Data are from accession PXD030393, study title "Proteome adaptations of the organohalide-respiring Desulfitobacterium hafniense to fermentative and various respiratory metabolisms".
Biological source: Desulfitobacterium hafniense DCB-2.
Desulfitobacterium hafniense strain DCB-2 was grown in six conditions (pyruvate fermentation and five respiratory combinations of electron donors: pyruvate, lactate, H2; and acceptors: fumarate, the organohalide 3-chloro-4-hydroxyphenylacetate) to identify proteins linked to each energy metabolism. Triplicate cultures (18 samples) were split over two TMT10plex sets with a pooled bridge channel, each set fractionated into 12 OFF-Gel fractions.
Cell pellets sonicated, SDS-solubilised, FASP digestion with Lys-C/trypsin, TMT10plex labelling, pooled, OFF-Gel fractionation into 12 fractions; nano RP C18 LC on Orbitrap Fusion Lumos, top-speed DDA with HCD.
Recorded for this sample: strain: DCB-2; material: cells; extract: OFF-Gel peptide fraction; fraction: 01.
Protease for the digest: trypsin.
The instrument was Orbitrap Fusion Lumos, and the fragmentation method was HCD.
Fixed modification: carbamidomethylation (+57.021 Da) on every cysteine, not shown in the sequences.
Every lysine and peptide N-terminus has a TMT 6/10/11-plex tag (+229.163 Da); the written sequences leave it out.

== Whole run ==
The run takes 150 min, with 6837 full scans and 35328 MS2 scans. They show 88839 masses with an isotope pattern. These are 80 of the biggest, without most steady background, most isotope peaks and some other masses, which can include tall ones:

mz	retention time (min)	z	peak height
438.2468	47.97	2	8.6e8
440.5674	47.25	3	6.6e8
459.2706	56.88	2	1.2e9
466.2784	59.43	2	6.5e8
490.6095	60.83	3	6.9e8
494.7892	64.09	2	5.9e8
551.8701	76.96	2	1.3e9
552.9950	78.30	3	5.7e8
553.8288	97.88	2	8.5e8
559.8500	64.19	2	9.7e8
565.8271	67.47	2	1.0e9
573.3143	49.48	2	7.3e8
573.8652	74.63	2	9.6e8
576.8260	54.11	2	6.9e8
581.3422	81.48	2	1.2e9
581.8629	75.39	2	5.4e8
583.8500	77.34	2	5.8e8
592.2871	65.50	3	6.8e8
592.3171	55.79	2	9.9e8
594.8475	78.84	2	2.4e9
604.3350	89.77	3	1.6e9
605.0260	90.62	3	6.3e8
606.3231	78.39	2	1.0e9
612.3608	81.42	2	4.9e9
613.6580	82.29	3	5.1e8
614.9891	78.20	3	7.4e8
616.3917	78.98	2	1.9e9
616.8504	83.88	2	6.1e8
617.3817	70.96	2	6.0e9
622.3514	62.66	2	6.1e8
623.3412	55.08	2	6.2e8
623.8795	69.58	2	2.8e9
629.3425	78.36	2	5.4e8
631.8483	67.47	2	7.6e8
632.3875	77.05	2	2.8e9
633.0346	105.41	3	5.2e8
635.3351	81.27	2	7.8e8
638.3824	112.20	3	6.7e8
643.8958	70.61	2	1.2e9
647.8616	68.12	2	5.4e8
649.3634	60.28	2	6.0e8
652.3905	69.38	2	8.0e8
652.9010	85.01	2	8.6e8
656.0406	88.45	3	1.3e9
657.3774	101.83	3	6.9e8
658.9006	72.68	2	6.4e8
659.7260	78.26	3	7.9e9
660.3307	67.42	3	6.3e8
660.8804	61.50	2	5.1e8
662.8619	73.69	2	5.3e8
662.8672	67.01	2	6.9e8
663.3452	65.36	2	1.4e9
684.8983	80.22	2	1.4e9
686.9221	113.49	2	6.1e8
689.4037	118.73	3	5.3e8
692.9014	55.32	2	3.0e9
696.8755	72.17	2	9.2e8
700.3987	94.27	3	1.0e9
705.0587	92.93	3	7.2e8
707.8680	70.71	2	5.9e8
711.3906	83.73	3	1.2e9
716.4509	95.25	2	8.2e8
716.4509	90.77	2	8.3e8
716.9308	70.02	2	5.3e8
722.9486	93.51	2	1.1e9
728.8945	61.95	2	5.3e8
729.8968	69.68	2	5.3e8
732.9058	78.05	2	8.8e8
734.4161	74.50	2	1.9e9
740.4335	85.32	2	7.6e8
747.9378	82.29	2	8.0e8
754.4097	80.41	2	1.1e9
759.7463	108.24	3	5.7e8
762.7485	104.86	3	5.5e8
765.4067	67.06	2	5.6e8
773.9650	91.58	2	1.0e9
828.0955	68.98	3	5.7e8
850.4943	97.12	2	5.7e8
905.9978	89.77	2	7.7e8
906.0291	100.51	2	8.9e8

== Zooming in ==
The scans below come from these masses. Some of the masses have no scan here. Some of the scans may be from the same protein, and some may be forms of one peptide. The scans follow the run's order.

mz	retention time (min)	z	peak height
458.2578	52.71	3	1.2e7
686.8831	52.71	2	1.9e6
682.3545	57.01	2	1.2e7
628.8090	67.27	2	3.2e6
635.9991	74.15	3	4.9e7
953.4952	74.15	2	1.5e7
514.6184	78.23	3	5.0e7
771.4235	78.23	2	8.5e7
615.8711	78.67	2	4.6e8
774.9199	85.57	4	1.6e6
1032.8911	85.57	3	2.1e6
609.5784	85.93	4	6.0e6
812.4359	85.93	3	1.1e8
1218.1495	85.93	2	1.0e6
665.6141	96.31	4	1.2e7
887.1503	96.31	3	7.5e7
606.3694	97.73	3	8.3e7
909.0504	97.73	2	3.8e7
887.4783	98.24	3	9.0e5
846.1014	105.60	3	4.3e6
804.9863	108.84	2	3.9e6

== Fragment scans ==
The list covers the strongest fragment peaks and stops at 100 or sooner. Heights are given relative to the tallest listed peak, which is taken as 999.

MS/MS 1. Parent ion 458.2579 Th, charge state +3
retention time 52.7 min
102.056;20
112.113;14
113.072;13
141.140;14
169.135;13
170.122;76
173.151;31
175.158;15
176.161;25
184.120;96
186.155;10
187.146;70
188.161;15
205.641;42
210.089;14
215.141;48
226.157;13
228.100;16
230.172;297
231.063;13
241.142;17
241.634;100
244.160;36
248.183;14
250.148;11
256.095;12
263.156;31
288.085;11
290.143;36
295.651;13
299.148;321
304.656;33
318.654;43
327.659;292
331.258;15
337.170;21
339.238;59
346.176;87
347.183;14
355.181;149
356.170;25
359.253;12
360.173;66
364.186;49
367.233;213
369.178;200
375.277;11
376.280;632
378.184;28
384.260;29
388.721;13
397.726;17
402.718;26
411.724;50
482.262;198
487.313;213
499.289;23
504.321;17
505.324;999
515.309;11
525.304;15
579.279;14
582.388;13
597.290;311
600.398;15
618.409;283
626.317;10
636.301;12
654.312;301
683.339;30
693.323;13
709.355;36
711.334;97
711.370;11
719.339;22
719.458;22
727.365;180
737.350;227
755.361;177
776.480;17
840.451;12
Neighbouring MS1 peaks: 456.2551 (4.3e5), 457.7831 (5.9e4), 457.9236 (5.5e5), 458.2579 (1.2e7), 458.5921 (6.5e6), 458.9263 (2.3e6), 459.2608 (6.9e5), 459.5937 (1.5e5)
Rank 1: HDDGTLEK
Posterior probability: 0.99
Source protein: DNA-directed RNA polymerase subunit beta (rpoB, B8G1V8)
Peak annotations: 505.324: y2 | 376.280: y1 | 299.148: b3++ | 597.290: b3 | 654.312: b4 | 230.172: whole tag | 327.659: b4++ | 618.409: y3 | 737.350: b5-H2O | 367.233: b1 | 487.313: y2-H2O | 369.178: b5-H2O++ | 482.262: b2 | 727.365: a5 | 755.361: b5 | 241.634: b2++ | 184.120: b1++ | 187.146: internal TL-CO | 339.238: a1 | 215.141: internal TL | 318.654: b4-H2O++ | 290.143: b3-H2O++ | 244.160: y2-H2O++ | 378.184: b5++ | 719.458: y4 | 102.056: Imm-E | 776.480: y5 | 600.398: y3-H2O | 579.279: b3-H2O | 231.063: internal DD | 636.301: b4-H2O | 359.253: y1-NH3 | 288.085: internal DDG | 626.317: a4

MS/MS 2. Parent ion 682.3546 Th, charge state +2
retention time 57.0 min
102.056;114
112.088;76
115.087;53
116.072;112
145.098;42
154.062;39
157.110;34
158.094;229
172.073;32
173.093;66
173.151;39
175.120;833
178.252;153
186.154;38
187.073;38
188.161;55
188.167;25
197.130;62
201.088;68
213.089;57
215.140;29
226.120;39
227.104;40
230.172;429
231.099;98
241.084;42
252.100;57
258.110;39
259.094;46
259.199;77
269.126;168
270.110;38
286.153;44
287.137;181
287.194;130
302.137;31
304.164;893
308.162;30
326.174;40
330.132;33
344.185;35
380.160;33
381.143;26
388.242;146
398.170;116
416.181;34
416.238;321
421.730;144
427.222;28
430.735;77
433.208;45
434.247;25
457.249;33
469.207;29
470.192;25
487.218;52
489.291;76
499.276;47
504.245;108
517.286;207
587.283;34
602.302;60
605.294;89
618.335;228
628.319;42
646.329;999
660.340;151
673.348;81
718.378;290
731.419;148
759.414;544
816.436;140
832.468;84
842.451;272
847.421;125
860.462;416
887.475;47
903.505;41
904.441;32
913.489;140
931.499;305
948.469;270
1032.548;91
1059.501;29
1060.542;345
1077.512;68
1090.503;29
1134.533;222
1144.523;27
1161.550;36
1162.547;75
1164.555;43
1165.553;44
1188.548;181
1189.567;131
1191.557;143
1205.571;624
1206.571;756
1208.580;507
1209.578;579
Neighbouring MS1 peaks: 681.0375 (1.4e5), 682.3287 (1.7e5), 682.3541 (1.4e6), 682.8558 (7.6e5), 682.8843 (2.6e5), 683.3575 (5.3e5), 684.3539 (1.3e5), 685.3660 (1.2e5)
Rank 1: GETELTAEER
Posterior probability: 0.99
Source protein: DNA-directed RNA polymerase subunit beta (rpoB, B8G1V8)
Peak annotations: 646.329: b4 | 304.164: y2 | 175.120: y1 | 759.414: b5 | 230.172: whole tag | 860.462: b6 | 1060.542: b8 | 416.238: b2 | 931.499: b7 | 718.378: y6 | 842.451: b6-H2O | 948.469: y8 | 158.094: y1-NH3 | 618.335: a4 | 517.286: b3 | 287.137: y2-NH3 | 731.419: a5 | 388.242: a2 | 913.489: b7-H2O | 287.194: b1 | 847.421: y7 | 102.056: Imm-E | 504.245: y4 | 231.099: internal ET | 1032.548: a8 | 605.294: y5 | 832.468: a6 | 673.348: precursor-H2O++ | 259.199: a1 | 489.291: a3 | 112.088: Imm-R-NH3 | 201.088: internal AE | 1077.512: y9 | 173.093: internal TA | 197.130: internal LT-H2O | 213.089: internal ET-H2O | 487.218: y4-NH3 | 499.276: b3-H2O | 259.094: internal EE | 433.208: y3 | 286.153: y2-H2O | 145.098: internal TA-CO | 241.084: internal EE-H2O | 628.319: b4-H2O | 903.505: a7 | 326.174: internal TEL-H2O | 344.185: internal TEL | 416.181: y3-NH3 | 157.110: y1-H2O | 587.283: y5-H2O | 330.132: internal AEE | 302.137: internal TAE | 1059.501: y9-H2O | 215.140: internal LT

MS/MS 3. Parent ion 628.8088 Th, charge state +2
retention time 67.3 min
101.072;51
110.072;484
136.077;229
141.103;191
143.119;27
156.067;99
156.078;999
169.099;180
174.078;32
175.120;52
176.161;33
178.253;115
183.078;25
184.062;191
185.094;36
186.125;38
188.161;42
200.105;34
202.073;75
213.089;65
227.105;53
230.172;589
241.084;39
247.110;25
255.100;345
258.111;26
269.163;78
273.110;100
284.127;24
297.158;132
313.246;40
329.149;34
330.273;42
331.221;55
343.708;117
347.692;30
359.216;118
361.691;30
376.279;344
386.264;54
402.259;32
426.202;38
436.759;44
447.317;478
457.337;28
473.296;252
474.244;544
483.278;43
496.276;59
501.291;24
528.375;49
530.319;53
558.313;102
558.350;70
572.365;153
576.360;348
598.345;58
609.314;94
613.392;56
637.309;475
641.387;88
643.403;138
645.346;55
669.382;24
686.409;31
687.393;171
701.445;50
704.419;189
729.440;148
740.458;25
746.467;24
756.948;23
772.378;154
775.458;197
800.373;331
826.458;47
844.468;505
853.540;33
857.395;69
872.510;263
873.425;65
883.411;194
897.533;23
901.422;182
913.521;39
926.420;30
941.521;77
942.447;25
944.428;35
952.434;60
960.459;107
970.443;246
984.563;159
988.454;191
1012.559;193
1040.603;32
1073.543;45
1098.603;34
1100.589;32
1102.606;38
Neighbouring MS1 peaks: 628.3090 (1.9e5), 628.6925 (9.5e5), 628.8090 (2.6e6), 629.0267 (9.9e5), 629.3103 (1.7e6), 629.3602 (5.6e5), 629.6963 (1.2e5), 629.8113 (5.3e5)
Rank 1: EDYYTSIH
Posterior probability: 0.99
Source protein: DNA-directed RNA polymerase subunit beta (rpoB, B8G1V8)
Peak annotations: 156.078: y1 | 230.172: whole tag | 474.244: b2 | 110.072: Imm-H | 637.309: b3 | 800.373: b4 | 970.443: b6-H2O | 136.077: Imm-Y | 883.411: b5-H2O | 988.454: b6 | 901.422: b5 | 772.378: a4 | 359.216: b1 | 960.459: a6 | 609.314: a3 | 269.163: y2 | 873.425: a5 | 331.221: a1

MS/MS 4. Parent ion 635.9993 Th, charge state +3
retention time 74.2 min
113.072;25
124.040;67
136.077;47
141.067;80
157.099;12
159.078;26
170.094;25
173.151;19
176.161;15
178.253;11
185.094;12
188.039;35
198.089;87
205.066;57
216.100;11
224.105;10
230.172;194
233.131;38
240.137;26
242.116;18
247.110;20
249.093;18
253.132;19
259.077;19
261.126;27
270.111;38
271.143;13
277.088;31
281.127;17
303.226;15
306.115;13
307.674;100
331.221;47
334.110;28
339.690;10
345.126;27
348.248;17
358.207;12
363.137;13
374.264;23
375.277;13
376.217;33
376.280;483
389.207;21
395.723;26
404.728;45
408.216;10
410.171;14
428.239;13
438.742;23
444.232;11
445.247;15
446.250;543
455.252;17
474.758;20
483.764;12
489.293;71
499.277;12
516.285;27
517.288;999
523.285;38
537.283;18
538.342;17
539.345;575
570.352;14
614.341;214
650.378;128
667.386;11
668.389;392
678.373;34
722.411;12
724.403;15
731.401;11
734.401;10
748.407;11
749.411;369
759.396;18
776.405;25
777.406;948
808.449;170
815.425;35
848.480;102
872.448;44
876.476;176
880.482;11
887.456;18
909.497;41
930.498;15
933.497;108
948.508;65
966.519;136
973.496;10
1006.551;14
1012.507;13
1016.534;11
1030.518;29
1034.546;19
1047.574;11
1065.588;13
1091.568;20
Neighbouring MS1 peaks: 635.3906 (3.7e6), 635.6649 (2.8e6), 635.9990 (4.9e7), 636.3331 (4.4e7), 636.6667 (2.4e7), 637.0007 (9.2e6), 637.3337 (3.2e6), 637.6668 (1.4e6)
Rank 1: TDAPYVGTGM[Oxidation]EYK
Posterior probability: 0.99
Source protein: DNA-directed RNA polymerase subunit beta (rpoB, B8G1V8)
Peak annotations: 517.288: b3 | 777.406: b5 | 539.345: y2 | 446.250: b2 | 376.280: y1 | 668.389: y3 | 749.411: a5 | 614.341: b4 | 230.172: whole tag | 876.476: b6 | 808.449: y5-CH4SO | 966.519: y7-CH4SO | 650.378: y3-H2O | 933.497: b7 | 848.480: a6 | 198.089: internal GTG-H2O | 141.067: internal GT-H2O | 489.293: a3 | 205.066: internal GM[Oxidation] | 331.221: b1 | 136.077: Imm-Y | 872.448: y5 | 909.497: y6-CH4SO | 233.131: internal PY-CO | 815.425: y4 | 376.217: y4-CH4SO++ | 277.088: internal M[Oxidation]E | 1030.518: y7 | 334.110: internal GM[Oxidation]E | 261.126: internal PY | 159.078: internal GT | 1091.568: b9 | 1034.546: b8 | 259.077: internal M[Oxidation]E-H2O | 249.093: internal M[Oxidation]E-CO | 759.396: b5-H2O | 303.226: a1 | 1006.551: a8 | 306.115: internal TGM[Oxidation] | 1065.588: y8-CH4SO | 363.137: internal GTGM[Oxidation] | 1012.507: y7-H2O | 428.239: b2-H2O | 157.099: internal VG | 499.277: b3-H2O | 216.100: internal GTG | 1016.534: b8-H2O | 408.216: y4++ | 973.496: y6

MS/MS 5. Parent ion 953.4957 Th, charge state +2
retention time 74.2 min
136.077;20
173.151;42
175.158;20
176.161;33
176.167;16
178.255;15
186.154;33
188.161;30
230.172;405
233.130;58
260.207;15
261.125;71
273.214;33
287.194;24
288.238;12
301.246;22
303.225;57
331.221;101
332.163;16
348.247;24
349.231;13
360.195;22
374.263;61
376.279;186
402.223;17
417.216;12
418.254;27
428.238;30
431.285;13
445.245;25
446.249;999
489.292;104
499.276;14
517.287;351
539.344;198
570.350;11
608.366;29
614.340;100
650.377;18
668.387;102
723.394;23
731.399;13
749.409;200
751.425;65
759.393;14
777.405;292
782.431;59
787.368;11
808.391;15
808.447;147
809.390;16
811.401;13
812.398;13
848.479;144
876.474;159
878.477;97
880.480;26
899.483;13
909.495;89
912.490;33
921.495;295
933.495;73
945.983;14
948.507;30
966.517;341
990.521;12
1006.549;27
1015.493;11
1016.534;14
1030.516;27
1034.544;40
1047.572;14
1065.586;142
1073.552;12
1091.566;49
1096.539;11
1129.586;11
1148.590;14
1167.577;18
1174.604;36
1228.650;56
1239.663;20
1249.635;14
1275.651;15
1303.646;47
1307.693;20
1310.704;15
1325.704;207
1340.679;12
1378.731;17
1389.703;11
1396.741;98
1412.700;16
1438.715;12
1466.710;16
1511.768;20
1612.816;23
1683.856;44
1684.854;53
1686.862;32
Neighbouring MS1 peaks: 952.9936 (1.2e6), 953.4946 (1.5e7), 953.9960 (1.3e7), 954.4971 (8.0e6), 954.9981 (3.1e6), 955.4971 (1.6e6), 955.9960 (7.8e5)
Same neutral mass as scan 4, at another charge and at about the same time. Shared peaks include scan 4's b6, b7, b8, b9, y1, y2, y3 and y7.
Rank 1: TDAPYVGTGM[Oxidation]EYK
Posterior probability: 0.99
Source protein: DNA-directed RNA polymerase subunit beta (rpoB, B8G1V8)
Peak annotations: 446.249: b2 | 230.172: whole tag | 517.287: b3 | 966.517: y7-CH4SO | 921.495: precursor-CH4SO++ | 777.405: b5 | 1325.704: y10-CH4SO | 749.409: a5 | 539.344: y2 | 376.279: y1 | 876.474: b6 | 808.447: y5-CH4SO | 848.479: a6 | 1065.586: y8-CH4SO | 489.292: a3 | 668.387: y3 | 331.221: b1 | 614.340: b4 | 1396.741: y11-CH4SO | 909.495: y6-CH4SO | 933.495: b7 | 261.125: internal PY | 751.425: y4-CH4SO | 233.130: internal PY-CO | 303.225: a1 | 1228.650: y9-CH4SO | 1091.566: b9 | 1303.646: b11-CH4SO | 1034.544: b8 | 1174.604: b10-CH4SO | 428.238: b2-H2O | 418.254: a2 | 1030.516: y7 | 1006.549: a8 | 360.195: internal PYV | 136.077: Imm-Y | 1511.768: y12-CH4SO | 650.377: y3-H2O | 1466.710: b12-CH4SO | 332.163: internal APY | 1016.534: b8-H2O | 499.276: b3-H2O | 759.393: b5-H2O | 1073.552: b9-H2O | 417.216: internal PYVG | 1129.586: y8 | 1389.703: y10

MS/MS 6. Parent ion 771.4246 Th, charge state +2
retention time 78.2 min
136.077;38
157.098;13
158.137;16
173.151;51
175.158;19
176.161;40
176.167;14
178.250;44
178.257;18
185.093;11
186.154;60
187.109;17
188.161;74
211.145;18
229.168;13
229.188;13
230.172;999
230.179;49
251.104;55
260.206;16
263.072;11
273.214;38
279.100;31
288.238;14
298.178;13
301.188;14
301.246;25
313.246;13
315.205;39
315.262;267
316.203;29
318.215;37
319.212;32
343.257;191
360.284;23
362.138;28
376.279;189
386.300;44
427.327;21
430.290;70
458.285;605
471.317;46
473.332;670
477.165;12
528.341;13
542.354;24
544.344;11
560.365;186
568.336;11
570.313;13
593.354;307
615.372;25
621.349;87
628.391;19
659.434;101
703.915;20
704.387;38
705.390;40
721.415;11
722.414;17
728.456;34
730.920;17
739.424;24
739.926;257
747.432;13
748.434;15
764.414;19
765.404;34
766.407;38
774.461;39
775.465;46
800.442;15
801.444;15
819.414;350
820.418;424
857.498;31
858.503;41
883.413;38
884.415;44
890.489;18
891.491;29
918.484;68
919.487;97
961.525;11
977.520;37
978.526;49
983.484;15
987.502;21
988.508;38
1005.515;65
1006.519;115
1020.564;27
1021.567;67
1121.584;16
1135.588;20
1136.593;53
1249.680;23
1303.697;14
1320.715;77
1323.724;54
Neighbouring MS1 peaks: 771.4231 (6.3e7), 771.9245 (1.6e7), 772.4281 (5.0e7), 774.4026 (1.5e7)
Rank 1: IDYM[Oxidation]DVSPK
Posterior probability: 0.99
Source protein: DNA-directed RNA polymerase subunit beta (rpoB, B8G1V8)
Peak annotations: 230.172: whole tag | 473.332: y2 | 458.285: b2 | 819.414: b5-CH4SO | 593.354: a3 | 315.262: a1 | 343.257: b1 | 376.279: y1 | 560.365: y3 | 659.434: y4 | 621.349: b3 | 430.290: a2 | 918.484: b6-CH4SO | 1005.515: b7-CH4SO | 774.461: y5 | 704.387: b4-CH4SO | 136.077: Imm-Y | 883.413: b5 | 857.498: y6-CH4SO | 1020.564: y7-CH4SO | 542.354: y3-H2O | 739.424: precursor-CH4SO++ | 1135.588: y8-CH4SO

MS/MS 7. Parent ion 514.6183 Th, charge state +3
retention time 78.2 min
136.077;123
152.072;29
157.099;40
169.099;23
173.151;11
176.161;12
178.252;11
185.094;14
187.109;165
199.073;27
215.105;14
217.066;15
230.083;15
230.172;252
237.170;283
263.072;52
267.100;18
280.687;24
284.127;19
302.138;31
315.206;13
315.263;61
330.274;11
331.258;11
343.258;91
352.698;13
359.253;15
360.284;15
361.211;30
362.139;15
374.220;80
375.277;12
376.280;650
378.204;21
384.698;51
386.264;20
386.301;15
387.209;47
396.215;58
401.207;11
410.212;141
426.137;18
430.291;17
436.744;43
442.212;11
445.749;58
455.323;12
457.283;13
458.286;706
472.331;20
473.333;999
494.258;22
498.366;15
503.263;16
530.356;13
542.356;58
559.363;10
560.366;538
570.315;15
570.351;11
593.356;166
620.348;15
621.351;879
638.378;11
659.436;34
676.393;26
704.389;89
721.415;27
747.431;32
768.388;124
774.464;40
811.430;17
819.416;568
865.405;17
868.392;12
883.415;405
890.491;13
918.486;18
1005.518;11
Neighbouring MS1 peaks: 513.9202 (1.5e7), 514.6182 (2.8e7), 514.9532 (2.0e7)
The same neutral mass as scan 6, in a different charge state and at about the same time. Recurring here: that scan's b2, b3, b5, y1, y2, y3, y4 and y5.
Rank 1: IDYM[Oxidation]DVSPK
Posterior probability: 0.99
Source protein: DNA-directed RNA polymerase subunit beta (rpoB, B8G1V8)
Peak annotations: 473.333: y2 | 621.351: b3 | 458.286: b2 | 376.280: y1 | 819.416: b5-CH4SO | 560.366: y3 | 883.415: b5 | 237.170: y2++ | 230.172: whole tag | 593.356: a3 | 187.109: internal VS | 768.388: b4 | 136.077: Imm-Y | 343.258: b1 | 704.389: b4-CH4SO | 315.263: a1 | 542.356: y3-H2O | 263.072: internal M[Oxidation]D | 157.099: internal SP-CO | 774.464: y5 | 659.436: y4 | 302.138: internal DVS | 280.687: y3++ | 169.099: internal VS-H2O | 284.127: internal DVS-H2O | 918.486: b6-CH4SO | 426.137: internal DYM[Oxidation] | 865.405: b5-H2O | 430.291: a2 | 362.139: internal M[Oxidation]DV | 359.253: y1-NH3 | 215.105: internal DV | 185.094: internal SP | 455.323: y2-H2O | 1005.518: b7-CH4SO

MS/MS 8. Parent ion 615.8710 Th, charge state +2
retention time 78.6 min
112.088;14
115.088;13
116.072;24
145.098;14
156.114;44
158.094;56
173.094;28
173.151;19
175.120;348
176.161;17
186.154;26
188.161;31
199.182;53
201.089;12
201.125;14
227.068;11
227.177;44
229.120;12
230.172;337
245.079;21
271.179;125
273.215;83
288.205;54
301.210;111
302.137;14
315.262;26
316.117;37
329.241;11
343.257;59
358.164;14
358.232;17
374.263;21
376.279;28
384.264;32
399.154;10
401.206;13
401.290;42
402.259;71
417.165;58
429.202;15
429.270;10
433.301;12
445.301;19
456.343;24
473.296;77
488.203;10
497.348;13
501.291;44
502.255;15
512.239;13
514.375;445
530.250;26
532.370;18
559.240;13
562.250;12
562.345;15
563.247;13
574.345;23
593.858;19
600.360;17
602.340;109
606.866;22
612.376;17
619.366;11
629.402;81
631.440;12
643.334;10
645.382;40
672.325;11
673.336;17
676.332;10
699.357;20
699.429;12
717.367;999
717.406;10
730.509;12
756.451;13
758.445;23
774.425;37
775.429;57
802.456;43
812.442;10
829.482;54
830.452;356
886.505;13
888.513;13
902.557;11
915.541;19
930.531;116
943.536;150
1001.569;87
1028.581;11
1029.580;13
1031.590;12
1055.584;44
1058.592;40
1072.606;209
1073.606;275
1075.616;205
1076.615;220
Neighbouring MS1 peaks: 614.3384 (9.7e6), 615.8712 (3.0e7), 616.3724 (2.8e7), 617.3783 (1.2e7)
Rank 1: ATAEDIIIR
Posterior probability: 0.99
Source protein: DNA-directed RNA polymerase subunit beta (rpoB, B8G1V8)
Peak annotations: 717.367: b5 | 514.375: y4 | 830.452: b6 | 175.120: y1 | 230.172: whole tag | 943.536: b7 | 271.179: y2-NH3 | 930.531: y8 | 301.210: b1 | 602.340: b4 | 273.215: a1 | 629.402: y5 | 473.296: b3 | 402.259: b2 | 417.165: internal TAED | 158.094: y1-NH3 | 288.205: y2 | 829.482: y7 | 199.182: internal II-CO | 227.177: internal II | 802.456: a6 | 401.290: y3 | 316.117: internal AED | 384.264: y3-NH3 | 173.094: internal TA | 758.445: y6 | 574.345: a4 | 606.866: precursor-H2O++ | 374.263: a2 | 245.079: internal ED | 699.357: b5-H2O | 915.541: a7 | 445.301: a3 | 612.376: y5-NH3 | 429.202: internal AEDI | 145.098: internal TA-CO | 201.125: internal DI-CO | 358.164: internal EDI | 112.088: Imm-R-NH3 | 302.137: internal TAE | 497.348: y4-NH3 | 229.120: internal DI | 201.089: internal AE | 227.068: internal ED-H2O | 812.442: b6-H2O

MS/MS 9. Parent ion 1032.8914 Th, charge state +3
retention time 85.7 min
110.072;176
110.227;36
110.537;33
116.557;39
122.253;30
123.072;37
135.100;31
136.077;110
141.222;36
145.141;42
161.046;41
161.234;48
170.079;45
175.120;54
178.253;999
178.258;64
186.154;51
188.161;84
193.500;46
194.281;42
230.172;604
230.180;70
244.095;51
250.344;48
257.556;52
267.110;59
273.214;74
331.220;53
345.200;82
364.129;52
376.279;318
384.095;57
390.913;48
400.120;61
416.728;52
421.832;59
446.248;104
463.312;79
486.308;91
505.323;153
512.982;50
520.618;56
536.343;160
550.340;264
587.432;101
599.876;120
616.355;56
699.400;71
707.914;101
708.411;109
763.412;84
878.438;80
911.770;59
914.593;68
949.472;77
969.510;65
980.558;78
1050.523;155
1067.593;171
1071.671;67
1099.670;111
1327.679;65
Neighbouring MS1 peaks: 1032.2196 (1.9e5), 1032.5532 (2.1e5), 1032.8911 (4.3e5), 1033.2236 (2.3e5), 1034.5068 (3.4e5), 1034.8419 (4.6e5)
Rank 1: KVNNGQVTDQIDYLTADEEEK
Posterior probability: 0.99
Source protein: DNA-directed RNA polymerase subunit beta (rpoB, B8G1V8)
Peak annotations: 230.172: whole tag | 376.279: y1 | 550.340: b6++ | 1050.523: y7 | 505.323: y2 | 599.876: b7++ | 1099.670: b6 | 136.077: Imm-Y | 708.411: b9++ M+1 | 707.914: b9++ | 587.432: b1 | 486.308: b5++ | 763.412: y4 | 878.438: y5 | 949.472: y6 | 699.400: b9-NH3++ | 914.593: b4 | 1071.671: a6 | 616.355: y3-H2O

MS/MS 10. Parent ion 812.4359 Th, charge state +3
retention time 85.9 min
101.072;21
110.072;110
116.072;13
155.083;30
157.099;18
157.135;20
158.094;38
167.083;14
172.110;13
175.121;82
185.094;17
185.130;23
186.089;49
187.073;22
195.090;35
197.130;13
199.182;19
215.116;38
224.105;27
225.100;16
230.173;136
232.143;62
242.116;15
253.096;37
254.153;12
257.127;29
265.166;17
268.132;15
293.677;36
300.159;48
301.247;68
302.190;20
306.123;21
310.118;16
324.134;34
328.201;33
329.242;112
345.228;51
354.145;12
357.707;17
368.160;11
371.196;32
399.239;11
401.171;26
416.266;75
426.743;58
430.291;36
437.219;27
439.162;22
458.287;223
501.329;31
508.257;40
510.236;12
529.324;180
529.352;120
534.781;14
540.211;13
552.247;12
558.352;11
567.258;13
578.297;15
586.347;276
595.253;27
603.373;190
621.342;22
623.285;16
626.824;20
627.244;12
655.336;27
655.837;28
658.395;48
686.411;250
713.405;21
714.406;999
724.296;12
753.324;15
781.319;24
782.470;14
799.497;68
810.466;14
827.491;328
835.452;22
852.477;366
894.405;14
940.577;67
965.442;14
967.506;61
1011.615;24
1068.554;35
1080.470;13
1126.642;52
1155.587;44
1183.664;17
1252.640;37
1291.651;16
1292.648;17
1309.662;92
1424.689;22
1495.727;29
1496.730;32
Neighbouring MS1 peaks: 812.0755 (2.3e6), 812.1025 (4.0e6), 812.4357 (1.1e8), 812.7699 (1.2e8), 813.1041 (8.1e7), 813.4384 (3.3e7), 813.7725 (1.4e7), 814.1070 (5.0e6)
Rank 1: VEAGQIIADGPSTDHGELALGR
Posterior probability: 0.99
Source protein: DNA-directed RNA polymerase subunit beta (rpoB, B8G1V8)
Peak annotations: 714.406: b5 | 852.477: y8 | 827.491: b6 | 586.347: b4 | 686.411: a5 | 458.287: b2 | 529.324: b3 | 230.173: whole tag | 529.352: y5 | 329.242: b1 | 110.072: Imm-H | 1309.662: y13 | 175.121: y1 | 416.266: y4 | 301.247: a1 | 799.497: a6 | 940.577: b7 | 232.143: y2 | 967.506: y9 | 426.743: y8++ | 1126.642: b9 | 345.228: y3 | 186.089: internal GQ | 300.159: internal IAD | 658.395: y6 | 1155.587: y11 | 158.094: y1-NH3 | 215.116: y2-NH3 | 253.096: internal DH | 1252.640: y12 | 430.291: a2 | 195.090: internal HG | 1068.554: y10 | 324.134: internal HGE | 328.201: y3-NH3 | 371.196: internal GELA | 1496.730: y15 M+1 | 501.329: a3 | 155.083: internal GP | 1495.727: y15 | 257.127: internal AGQ | 655.837: y13++ M+1 | 655.336: y13++ | 224.105: internal GPS-H2O | 437.219: internal HGEL | 595.253: internal PSTDHG | 401.171: internal PSTD | 1011.615: b8 | 185.130: internal IA | 835.452: y8-NH3 | 1424.689: y14 | 187.073: internal AD | 439.162: internal DHGE | 306.123: internal HGE-H2O | 101.072: Imm-Q | 626.824: y12++ | 157.135: internal IA-CO | 157.099: internal PS-CO | 1292.648: y13-NH3 | 185.094: internal PS | 1183.664: b10 | 1291.651: y13-H2O | 225.100: internal DH-CO | 310.118: internal DHG | 242.116: internal GPS | 578.297: y11++ | 167.083: internal PS-H2O | 534.781: y10++ | 810.466: b6-NH3 | 354.145: internal TDH | 399.239: y4-NH3 | 558.352: a4

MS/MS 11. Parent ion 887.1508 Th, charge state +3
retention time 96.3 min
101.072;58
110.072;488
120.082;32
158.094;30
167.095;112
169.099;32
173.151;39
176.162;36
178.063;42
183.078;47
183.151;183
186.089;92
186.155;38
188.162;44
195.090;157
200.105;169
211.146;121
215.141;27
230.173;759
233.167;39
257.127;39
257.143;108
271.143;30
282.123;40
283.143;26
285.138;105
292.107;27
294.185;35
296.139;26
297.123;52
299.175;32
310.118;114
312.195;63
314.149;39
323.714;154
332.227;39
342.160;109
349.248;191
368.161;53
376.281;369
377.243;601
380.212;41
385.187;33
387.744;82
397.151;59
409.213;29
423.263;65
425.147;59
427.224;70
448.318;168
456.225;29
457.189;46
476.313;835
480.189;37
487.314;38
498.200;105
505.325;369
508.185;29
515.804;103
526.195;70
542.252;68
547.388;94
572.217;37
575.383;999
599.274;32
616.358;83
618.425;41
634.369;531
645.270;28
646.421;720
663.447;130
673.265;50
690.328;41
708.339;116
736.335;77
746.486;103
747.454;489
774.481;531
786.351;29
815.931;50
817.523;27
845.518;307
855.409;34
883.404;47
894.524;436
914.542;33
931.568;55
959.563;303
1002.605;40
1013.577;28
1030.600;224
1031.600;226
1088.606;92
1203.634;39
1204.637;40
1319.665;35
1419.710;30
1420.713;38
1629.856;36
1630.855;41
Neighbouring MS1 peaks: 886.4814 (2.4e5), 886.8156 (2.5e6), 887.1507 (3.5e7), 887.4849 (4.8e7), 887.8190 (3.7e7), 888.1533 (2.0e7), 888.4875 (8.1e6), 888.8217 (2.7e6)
Rank 1: FVVAQANAPLTDDGHFIEEK
Posterior probability: 0.99
Source protein: DNA-directed RNA polymerase subunit beta (rpoB, B8G1V8)
Peak annotations: 575.383: b3 | 476.313: b2 | 230.173: whole tag | 646.421: b4 | 377.243: b1 | 634.369: y3 | 774.481: b5 | 747.454: y4 | 110.072: Imm-H | 894.524: y5 | 376.281: y1 | 505.325: y2 | 845.518: b6 | 959.563: b7 | 1031.600: b8 M+1 | 1030.600: b8 | 349.248: a1 | 183.151: internal PL-CO | 200.105: internal AQ | 448.318: a2 | 195.090: internal GH | 211.146: internal PL | 310.118: internal DGH | 167.095: internal GH-CO | 342.160: internal GHF | 257.143: internal HF-CO | 285.138: internal HF | 746.486: a5 | 547.388: a3 | 186.089: internal AN | 1088.606: y7 | 616.358: y3-H2O | 427.224: internal PLTD | 542.252: internal PLTDD | 312.195: internal PLT | 425.147: internal DDGH | 101.072: Imm-Q | 931.568: a7 | 457.189: internal DGHF | 618.425: a4 | 1630.855: y12 M+1 | 1204.637: y8 M+1 | 1002.605: a8 | 257.127: internal ANA | 314.149: internal QAN | 1203.634: y8 | 487.314: y2-H2O | 1420.713: y10 M+1 | 1629.856: y12 | 294.185: internal PLT-H2O | 385.187: internal AQAN | 599.274: internal PLTDDG | 120.082: Imm-F | 169.099: internal AP | 299.175: internal VAQ | 158.094: internal AN-CO | 1419.710: y10 | 271.143: internal AQA | 1013.577: b8-NH3 | 817.523: a6 | 215.141: internal LT | 283.143: internal NAP

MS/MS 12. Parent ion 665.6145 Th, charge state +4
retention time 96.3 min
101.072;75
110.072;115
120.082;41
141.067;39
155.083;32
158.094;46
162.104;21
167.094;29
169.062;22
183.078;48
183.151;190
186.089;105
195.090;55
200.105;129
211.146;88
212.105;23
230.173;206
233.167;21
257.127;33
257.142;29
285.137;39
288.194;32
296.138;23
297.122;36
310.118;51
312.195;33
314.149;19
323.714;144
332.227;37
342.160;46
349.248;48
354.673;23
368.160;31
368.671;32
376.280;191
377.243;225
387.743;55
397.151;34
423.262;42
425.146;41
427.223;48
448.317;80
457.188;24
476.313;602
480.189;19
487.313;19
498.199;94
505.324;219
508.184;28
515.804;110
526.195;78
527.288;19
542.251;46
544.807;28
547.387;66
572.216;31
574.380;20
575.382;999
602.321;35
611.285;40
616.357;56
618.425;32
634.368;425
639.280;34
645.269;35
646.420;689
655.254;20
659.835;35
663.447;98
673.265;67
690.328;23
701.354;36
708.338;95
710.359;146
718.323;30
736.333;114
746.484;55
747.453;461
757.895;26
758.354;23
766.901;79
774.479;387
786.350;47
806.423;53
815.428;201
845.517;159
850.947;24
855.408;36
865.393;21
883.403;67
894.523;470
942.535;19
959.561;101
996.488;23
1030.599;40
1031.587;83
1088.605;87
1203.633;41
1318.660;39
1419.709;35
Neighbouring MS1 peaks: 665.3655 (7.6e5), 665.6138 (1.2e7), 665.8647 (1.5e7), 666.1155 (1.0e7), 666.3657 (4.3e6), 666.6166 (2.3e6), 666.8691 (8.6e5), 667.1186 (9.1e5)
Same neutral mass as scan 11, at another charge and at about the same time. Shared peaks include that scan's y1, y2, y3, y4, y5, y7, y8 and y10.
Rank 1: FVVAQANAPLTDDGHFIEEK
Posterior probability: 0.99
Source protein: DNA-directed RNA polymerase subunit beta (rpoB, B8G1V8)
Peak annotations: 575.382: b3 | 646.420: b4 | 476.313: b2 | 894.523: y5 | 747.453: y4 | 634.368: y3 | 774.479: b5 | 377.243: b1 | 505.324: y2 | 230.173: whole tag | 815.428: y12++ | 376.280: y1 | 183.151: internal PL-CO | 845.517: b6 | 710.359: y10++ | 200.105: internal AQ | 110.072: Imm-H | 186.089: internal AN | 959.561: b7 | 211.146: internal PL | 1088.605: y7 | 1031.587: y6 | 448.317: a2 | 766.901: y11++ | 101.072: Imm-Q | 547.387: a3 | 616.357: y3-H2O | 746.484: a5 | 195.090: internal GH | 806.423: y12-H2O++ | 310.118: internal DGH | 349.248: a1 | 427.223: internal PLTD | 158.094: internal AN-CO | 542.251: internal PLTDD | 342.160: internal GHF | 120.082: Imm-F | 425.146: internal DDGH | 1203.633: y8 | 1030.599: b8 | 1318.660: y9 | 285.137: internal HF | 701.354: y10-H2O++ | 659.835: y9++ | 1419.709: y10 | 602.321: y8++ | 257.127: internal ANA | 312.195: internal PLT | 618.425: a4 | 257.142: internal HF-CO | 167.094: internal GH-CO | 544.807: y7++ | 757.895: y11-H2O++ | 457.188: internal DGHF | 850.947: y13++ | 487.313: y2-H2O | 314.149: internal QAN | 942.535: b7-NH3

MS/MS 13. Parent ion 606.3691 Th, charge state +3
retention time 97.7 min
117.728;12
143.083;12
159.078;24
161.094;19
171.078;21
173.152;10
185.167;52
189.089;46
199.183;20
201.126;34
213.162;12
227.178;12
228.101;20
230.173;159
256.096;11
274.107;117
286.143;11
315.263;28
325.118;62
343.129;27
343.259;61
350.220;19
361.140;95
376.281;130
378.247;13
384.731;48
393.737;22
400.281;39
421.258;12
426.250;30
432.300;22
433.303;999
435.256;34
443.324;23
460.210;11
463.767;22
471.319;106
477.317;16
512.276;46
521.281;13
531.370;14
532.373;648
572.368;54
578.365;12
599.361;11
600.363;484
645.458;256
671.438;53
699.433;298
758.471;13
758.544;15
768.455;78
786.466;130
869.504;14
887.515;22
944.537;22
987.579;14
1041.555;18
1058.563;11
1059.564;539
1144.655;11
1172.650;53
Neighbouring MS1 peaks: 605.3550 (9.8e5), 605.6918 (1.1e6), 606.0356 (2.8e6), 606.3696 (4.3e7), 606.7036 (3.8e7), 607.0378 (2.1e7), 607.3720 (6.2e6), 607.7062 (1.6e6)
Rank 1: IGAEVSTGDILVGK
Posterior probability: 0.99
Source protein: DNA-directed RNA polymerase subunit beta (rpoB, B8G1V8)
Peak annotations: 433.303: y2 | 532.373: y3 | 1059.564: b9 | 600.363: b4 | 699.433: b5 | 645.458: y4 | 230.173: whole tag | 376.281: y1 | 786.466: b6 | 274.107: internal TGD | 471.319: b3 | 361.140: internal STGD | 768.455: b6-H2O | 343.259: b1 | 572.368: a4 | 1172.650: b10 | 671.438: a5 | 185.167: internal LV-CO | 189.089: internal ST | 400.281: b2 | 315.263: a1 | 159.078: internal TG | 443.324: a3 | 887.515: b7 | 944.537: b8 | 171.078: internal ST-H2O | 199.183: internal IL-CO | 161.094: internal ST-CO | 1041.555: b9-H2O | 758.544: y5 | 869.504: b7-H2O | 758.471: a6 | 213.162: internal LV | 227.178: internal IL | 256.096: internal TGD-H2O | 286.143: internal GDI | 1144.655: a10

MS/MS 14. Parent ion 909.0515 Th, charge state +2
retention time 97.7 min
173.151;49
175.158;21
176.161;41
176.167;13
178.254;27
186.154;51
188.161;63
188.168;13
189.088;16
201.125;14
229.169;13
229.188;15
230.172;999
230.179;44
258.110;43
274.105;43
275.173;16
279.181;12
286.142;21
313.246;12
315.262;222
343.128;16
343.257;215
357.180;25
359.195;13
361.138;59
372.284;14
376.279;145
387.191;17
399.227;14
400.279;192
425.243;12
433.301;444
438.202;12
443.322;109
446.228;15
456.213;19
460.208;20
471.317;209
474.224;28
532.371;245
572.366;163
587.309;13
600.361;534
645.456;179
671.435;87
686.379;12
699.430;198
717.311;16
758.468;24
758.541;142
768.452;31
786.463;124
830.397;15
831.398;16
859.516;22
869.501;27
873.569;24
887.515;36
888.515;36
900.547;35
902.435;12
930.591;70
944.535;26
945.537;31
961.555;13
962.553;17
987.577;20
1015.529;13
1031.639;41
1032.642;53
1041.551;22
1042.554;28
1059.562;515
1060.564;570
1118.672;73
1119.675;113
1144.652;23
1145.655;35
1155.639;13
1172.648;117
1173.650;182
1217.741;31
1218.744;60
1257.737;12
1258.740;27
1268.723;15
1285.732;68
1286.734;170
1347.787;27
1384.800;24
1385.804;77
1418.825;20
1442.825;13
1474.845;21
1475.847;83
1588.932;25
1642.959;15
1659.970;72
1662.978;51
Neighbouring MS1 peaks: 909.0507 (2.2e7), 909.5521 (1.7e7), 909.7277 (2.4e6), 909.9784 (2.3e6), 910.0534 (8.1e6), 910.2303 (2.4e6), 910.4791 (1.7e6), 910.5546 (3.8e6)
The same neutral mass as scan 13, in a different charge state and at about the same time. Recurring here: that scan's b8, b9, b10, y1, y2, y3, y4 and y5.
Rank 1: IGAEVSTGDILVGK
Posterior probability: 0.99
Source protein: DNA-directed RNA polymerase subunit beta (rpoB, B8G1V8)
Peak annotations: 230.172: whole tag | 1060.564: b9 M+1 | 600.361: b4 | 1059.562: b9 | 433.301: y2 | 532.371: y3 | 315.262: a1 | 343.257: b1 | 471.317: b3 | 699.430: b5 | 400.279: b2 | 645.456: y4 | 572.366: a4 | 376.279: y1 | 758.541: y5 | 786.463: b6 | 1172.648: b10 | 443.322: a3 | 671.435: a5 | 1118.672: y9 | 930.591: y7 | 1285.732: b11 | 361.138: internal STGD | 1032.642: y8 M+1 | 274.105: internal TGD | 258.110: internal GAE | 1031.639: y8 | 888.515: b7 M+1 | 887.515: b7 | 1217.741: y10 | 768.452: b6-H2O | 1042.554: b9-H2O M+1 | 869.501: b7-H2O | 944.535: b8 | 357.180: internal GAEV | 873.569: y6 | 758.468: a6 | 1384.800: b12 | 1144.652: a10 | 859.516: a7 | 1041.551: b9-H2O | 286.142: internal GDI | 1474.845: y13 | 387.191: internal AEVS | 189.088: internal ST | 372.284: a2 | 399.227: internal GDIL | 1257.737: a11

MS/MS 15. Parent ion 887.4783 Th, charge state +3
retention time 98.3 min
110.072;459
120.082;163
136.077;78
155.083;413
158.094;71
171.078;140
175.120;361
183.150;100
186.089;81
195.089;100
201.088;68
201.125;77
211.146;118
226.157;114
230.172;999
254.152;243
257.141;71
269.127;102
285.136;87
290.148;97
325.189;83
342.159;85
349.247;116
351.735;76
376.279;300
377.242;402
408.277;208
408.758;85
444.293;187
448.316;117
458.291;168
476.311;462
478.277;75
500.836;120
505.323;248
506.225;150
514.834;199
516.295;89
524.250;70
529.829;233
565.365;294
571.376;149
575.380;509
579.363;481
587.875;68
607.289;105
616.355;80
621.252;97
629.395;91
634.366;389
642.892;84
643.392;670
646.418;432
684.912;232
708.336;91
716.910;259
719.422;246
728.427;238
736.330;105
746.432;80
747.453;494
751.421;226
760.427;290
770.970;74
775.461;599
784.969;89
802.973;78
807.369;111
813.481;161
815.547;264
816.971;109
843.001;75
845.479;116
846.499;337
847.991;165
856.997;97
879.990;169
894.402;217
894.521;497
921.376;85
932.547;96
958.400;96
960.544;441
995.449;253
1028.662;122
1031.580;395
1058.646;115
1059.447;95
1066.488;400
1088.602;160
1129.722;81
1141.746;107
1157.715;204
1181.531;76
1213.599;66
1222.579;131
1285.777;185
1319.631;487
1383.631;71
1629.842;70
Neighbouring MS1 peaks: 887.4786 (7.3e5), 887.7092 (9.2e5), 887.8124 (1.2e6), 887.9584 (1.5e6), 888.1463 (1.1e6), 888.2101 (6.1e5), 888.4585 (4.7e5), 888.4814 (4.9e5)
Relative to scan 11, the neutral mass is about 0.98 Da heavier. Recurring here: scan 11's b3, b4, y1, y2, y3, y4, y5 and y7. Shifted by that mass: scan 11's b5 to 775.461, b6 to 846.499, b7 to 960.544, b8 to 1031.580.
Rank 1: FVVAQ[Deamidated]ANAPLTDDGHFIEEK
Posterior probability: 0.99
Source protein: DNA-directed RNA polymerase subunit beta (rpoB, B8G1V8)
Peak annotations: 230.172: whole tag | 775.461: b5 | 575.380: b3 | 894.521: y5 | 747.453: y4 | 476.311: b2 | 110.072: Imm-H | 960.544: b7 | 646.418: b4 | 377.242: b1 | 1031.580: b8 | 634.366: y3 | 846.499: b6 | 376.279: y1 | 505.323: y2 | 120.082: Imm-F | 1088.602: y7 | 448.316: a2 | 349.247: a1 | 932.547: a7 | 516.295: y6++ | 342.159: internal GHF | 616.355: y3-H2O | 1629.842: b14

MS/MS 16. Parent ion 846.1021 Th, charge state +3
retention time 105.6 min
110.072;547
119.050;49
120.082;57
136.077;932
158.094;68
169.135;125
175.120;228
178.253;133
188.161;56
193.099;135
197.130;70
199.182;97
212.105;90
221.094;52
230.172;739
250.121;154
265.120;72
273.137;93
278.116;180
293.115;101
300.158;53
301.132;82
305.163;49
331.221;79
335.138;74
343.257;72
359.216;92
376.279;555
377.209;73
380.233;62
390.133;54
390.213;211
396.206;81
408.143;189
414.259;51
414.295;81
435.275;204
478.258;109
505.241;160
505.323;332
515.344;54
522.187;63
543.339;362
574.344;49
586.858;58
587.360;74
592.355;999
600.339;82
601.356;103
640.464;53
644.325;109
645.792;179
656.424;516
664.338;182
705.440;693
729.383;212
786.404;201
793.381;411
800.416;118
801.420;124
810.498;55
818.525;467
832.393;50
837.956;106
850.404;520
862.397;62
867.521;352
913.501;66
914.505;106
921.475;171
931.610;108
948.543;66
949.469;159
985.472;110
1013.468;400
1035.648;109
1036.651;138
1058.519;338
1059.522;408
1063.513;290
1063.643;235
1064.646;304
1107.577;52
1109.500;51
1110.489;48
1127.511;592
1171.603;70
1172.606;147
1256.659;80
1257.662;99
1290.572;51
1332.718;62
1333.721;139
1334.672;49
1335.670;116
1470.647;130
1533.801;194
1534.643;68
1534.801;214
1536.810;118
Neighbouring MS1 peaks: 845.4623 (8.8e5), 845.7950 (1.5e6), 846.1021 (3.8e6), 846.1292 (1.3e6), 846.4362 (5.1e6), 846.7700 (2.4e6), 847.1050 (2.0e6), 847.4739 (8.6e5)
Rank 1: M[Oxidation]TWEGYNYEDAILISEK
Posterior probability: 0.99
Source protein: DNA-directed RNA polymerase subunit beta (rpoB, B8G1V8)
Peak annotations: 592.355: y3 | 136.077: Imm-Y | 230.172: whole tag | 705.440: y4 | 1127.511: b7 | 376.279: y1 | 850.404: b5 | 818.525: y5 | 793.381: b4 | 1013.468: b6 | 505.323: y2 | 1063.513: b7-CH4SO | 729.383: b4-CH4SO | 786.404: b5-CH4SO | 408.143: internal YED | 664.338: b3 | 949.469: b6-CH4SO | 1470.647: b10-CH4SO | 985.472: a6 | 478.258: b2 | 931.610: y6 | 600.339: b3-CH4SO | 335.138: internal GYN | 377.209: b1 | 1534.643: b10 | 522.187: internal NYED | 390.133: internal YED-H2O | 300.158: internal DAI | 414.259: b2-CH4SO | 1290.572: b8 | 1109.500: b7-H2O | 832.393: b5-H2O | 574.344: y3-H2O | 1110.489: b7-NH3

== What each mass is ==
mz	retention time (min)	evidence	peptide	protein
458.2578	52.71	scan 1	HDDGTLEK	rpoB
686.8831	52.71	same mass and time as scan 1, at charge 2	HDDGTLEK	rpoB
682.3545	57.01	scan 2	GETELTAEER	rpoB
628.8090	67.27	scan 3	EDYYTSIH	rpoB
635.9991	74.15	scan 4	TDAPYVGTGM[Oxidation]EYK	rpoB
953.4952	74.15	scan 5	TDAPYVGTGM[Oxidation]EYK	rpoB
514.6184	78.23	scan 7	IDYM[Oxidation]DVSPK	rpoB
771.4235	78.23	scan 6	IDYM[Oxidation]DVSPK	rpoB
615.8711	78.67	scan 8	ATAEDIIIR	rpoB
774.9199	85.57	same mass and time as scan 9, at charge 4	KVNNGQVTDQIDYLTADEEEK	rpoB
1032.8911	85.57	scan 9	KVNNGQVTDQIDYLTADEEEK	rpoB
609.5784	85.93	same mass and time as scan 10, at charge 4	VEAGQIIADGPSTDHGELALGR	rpoB
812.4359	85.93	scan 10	VEAGQIIADGPSTDHGELALGR	rpoB
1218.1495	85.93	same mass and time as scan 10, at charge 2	VEAGQIIADGPSTDHGELALGR	rpoB
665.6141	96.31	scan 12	FVVAQANAPLTDDGHFIEEK	rpoB
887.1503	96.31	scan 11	FVVAQANAPLTDDGHFIEEK	rpoB
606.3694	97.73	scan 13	IGAEVSTGDILVGK	rpoB
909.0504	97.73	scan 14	IGAEVSTGDILVGK	rpoB
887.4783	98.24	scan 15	FVVAQ[Deamidated]ANAPLTDDGHFIEEK	rpoB
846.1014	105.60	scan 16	M[Oxidation]TWEGYNYEDAILISEK	rpoB
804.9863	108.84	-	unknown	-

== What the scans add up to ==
- Scans 1, 2, 3, 4, 5, 6, 7, 8, 9, 10, 11, 12, 13, 14, 15 and 16: 11 peptides of DNA-directed RNA polymerase subunit beta (rpoB, B8G1V8). These scans cover residues 461-501, 518-526, 563-575, 595-611, 638-659, 666-682, 686-693, 734-747 and 752-761 of its 1115 residues.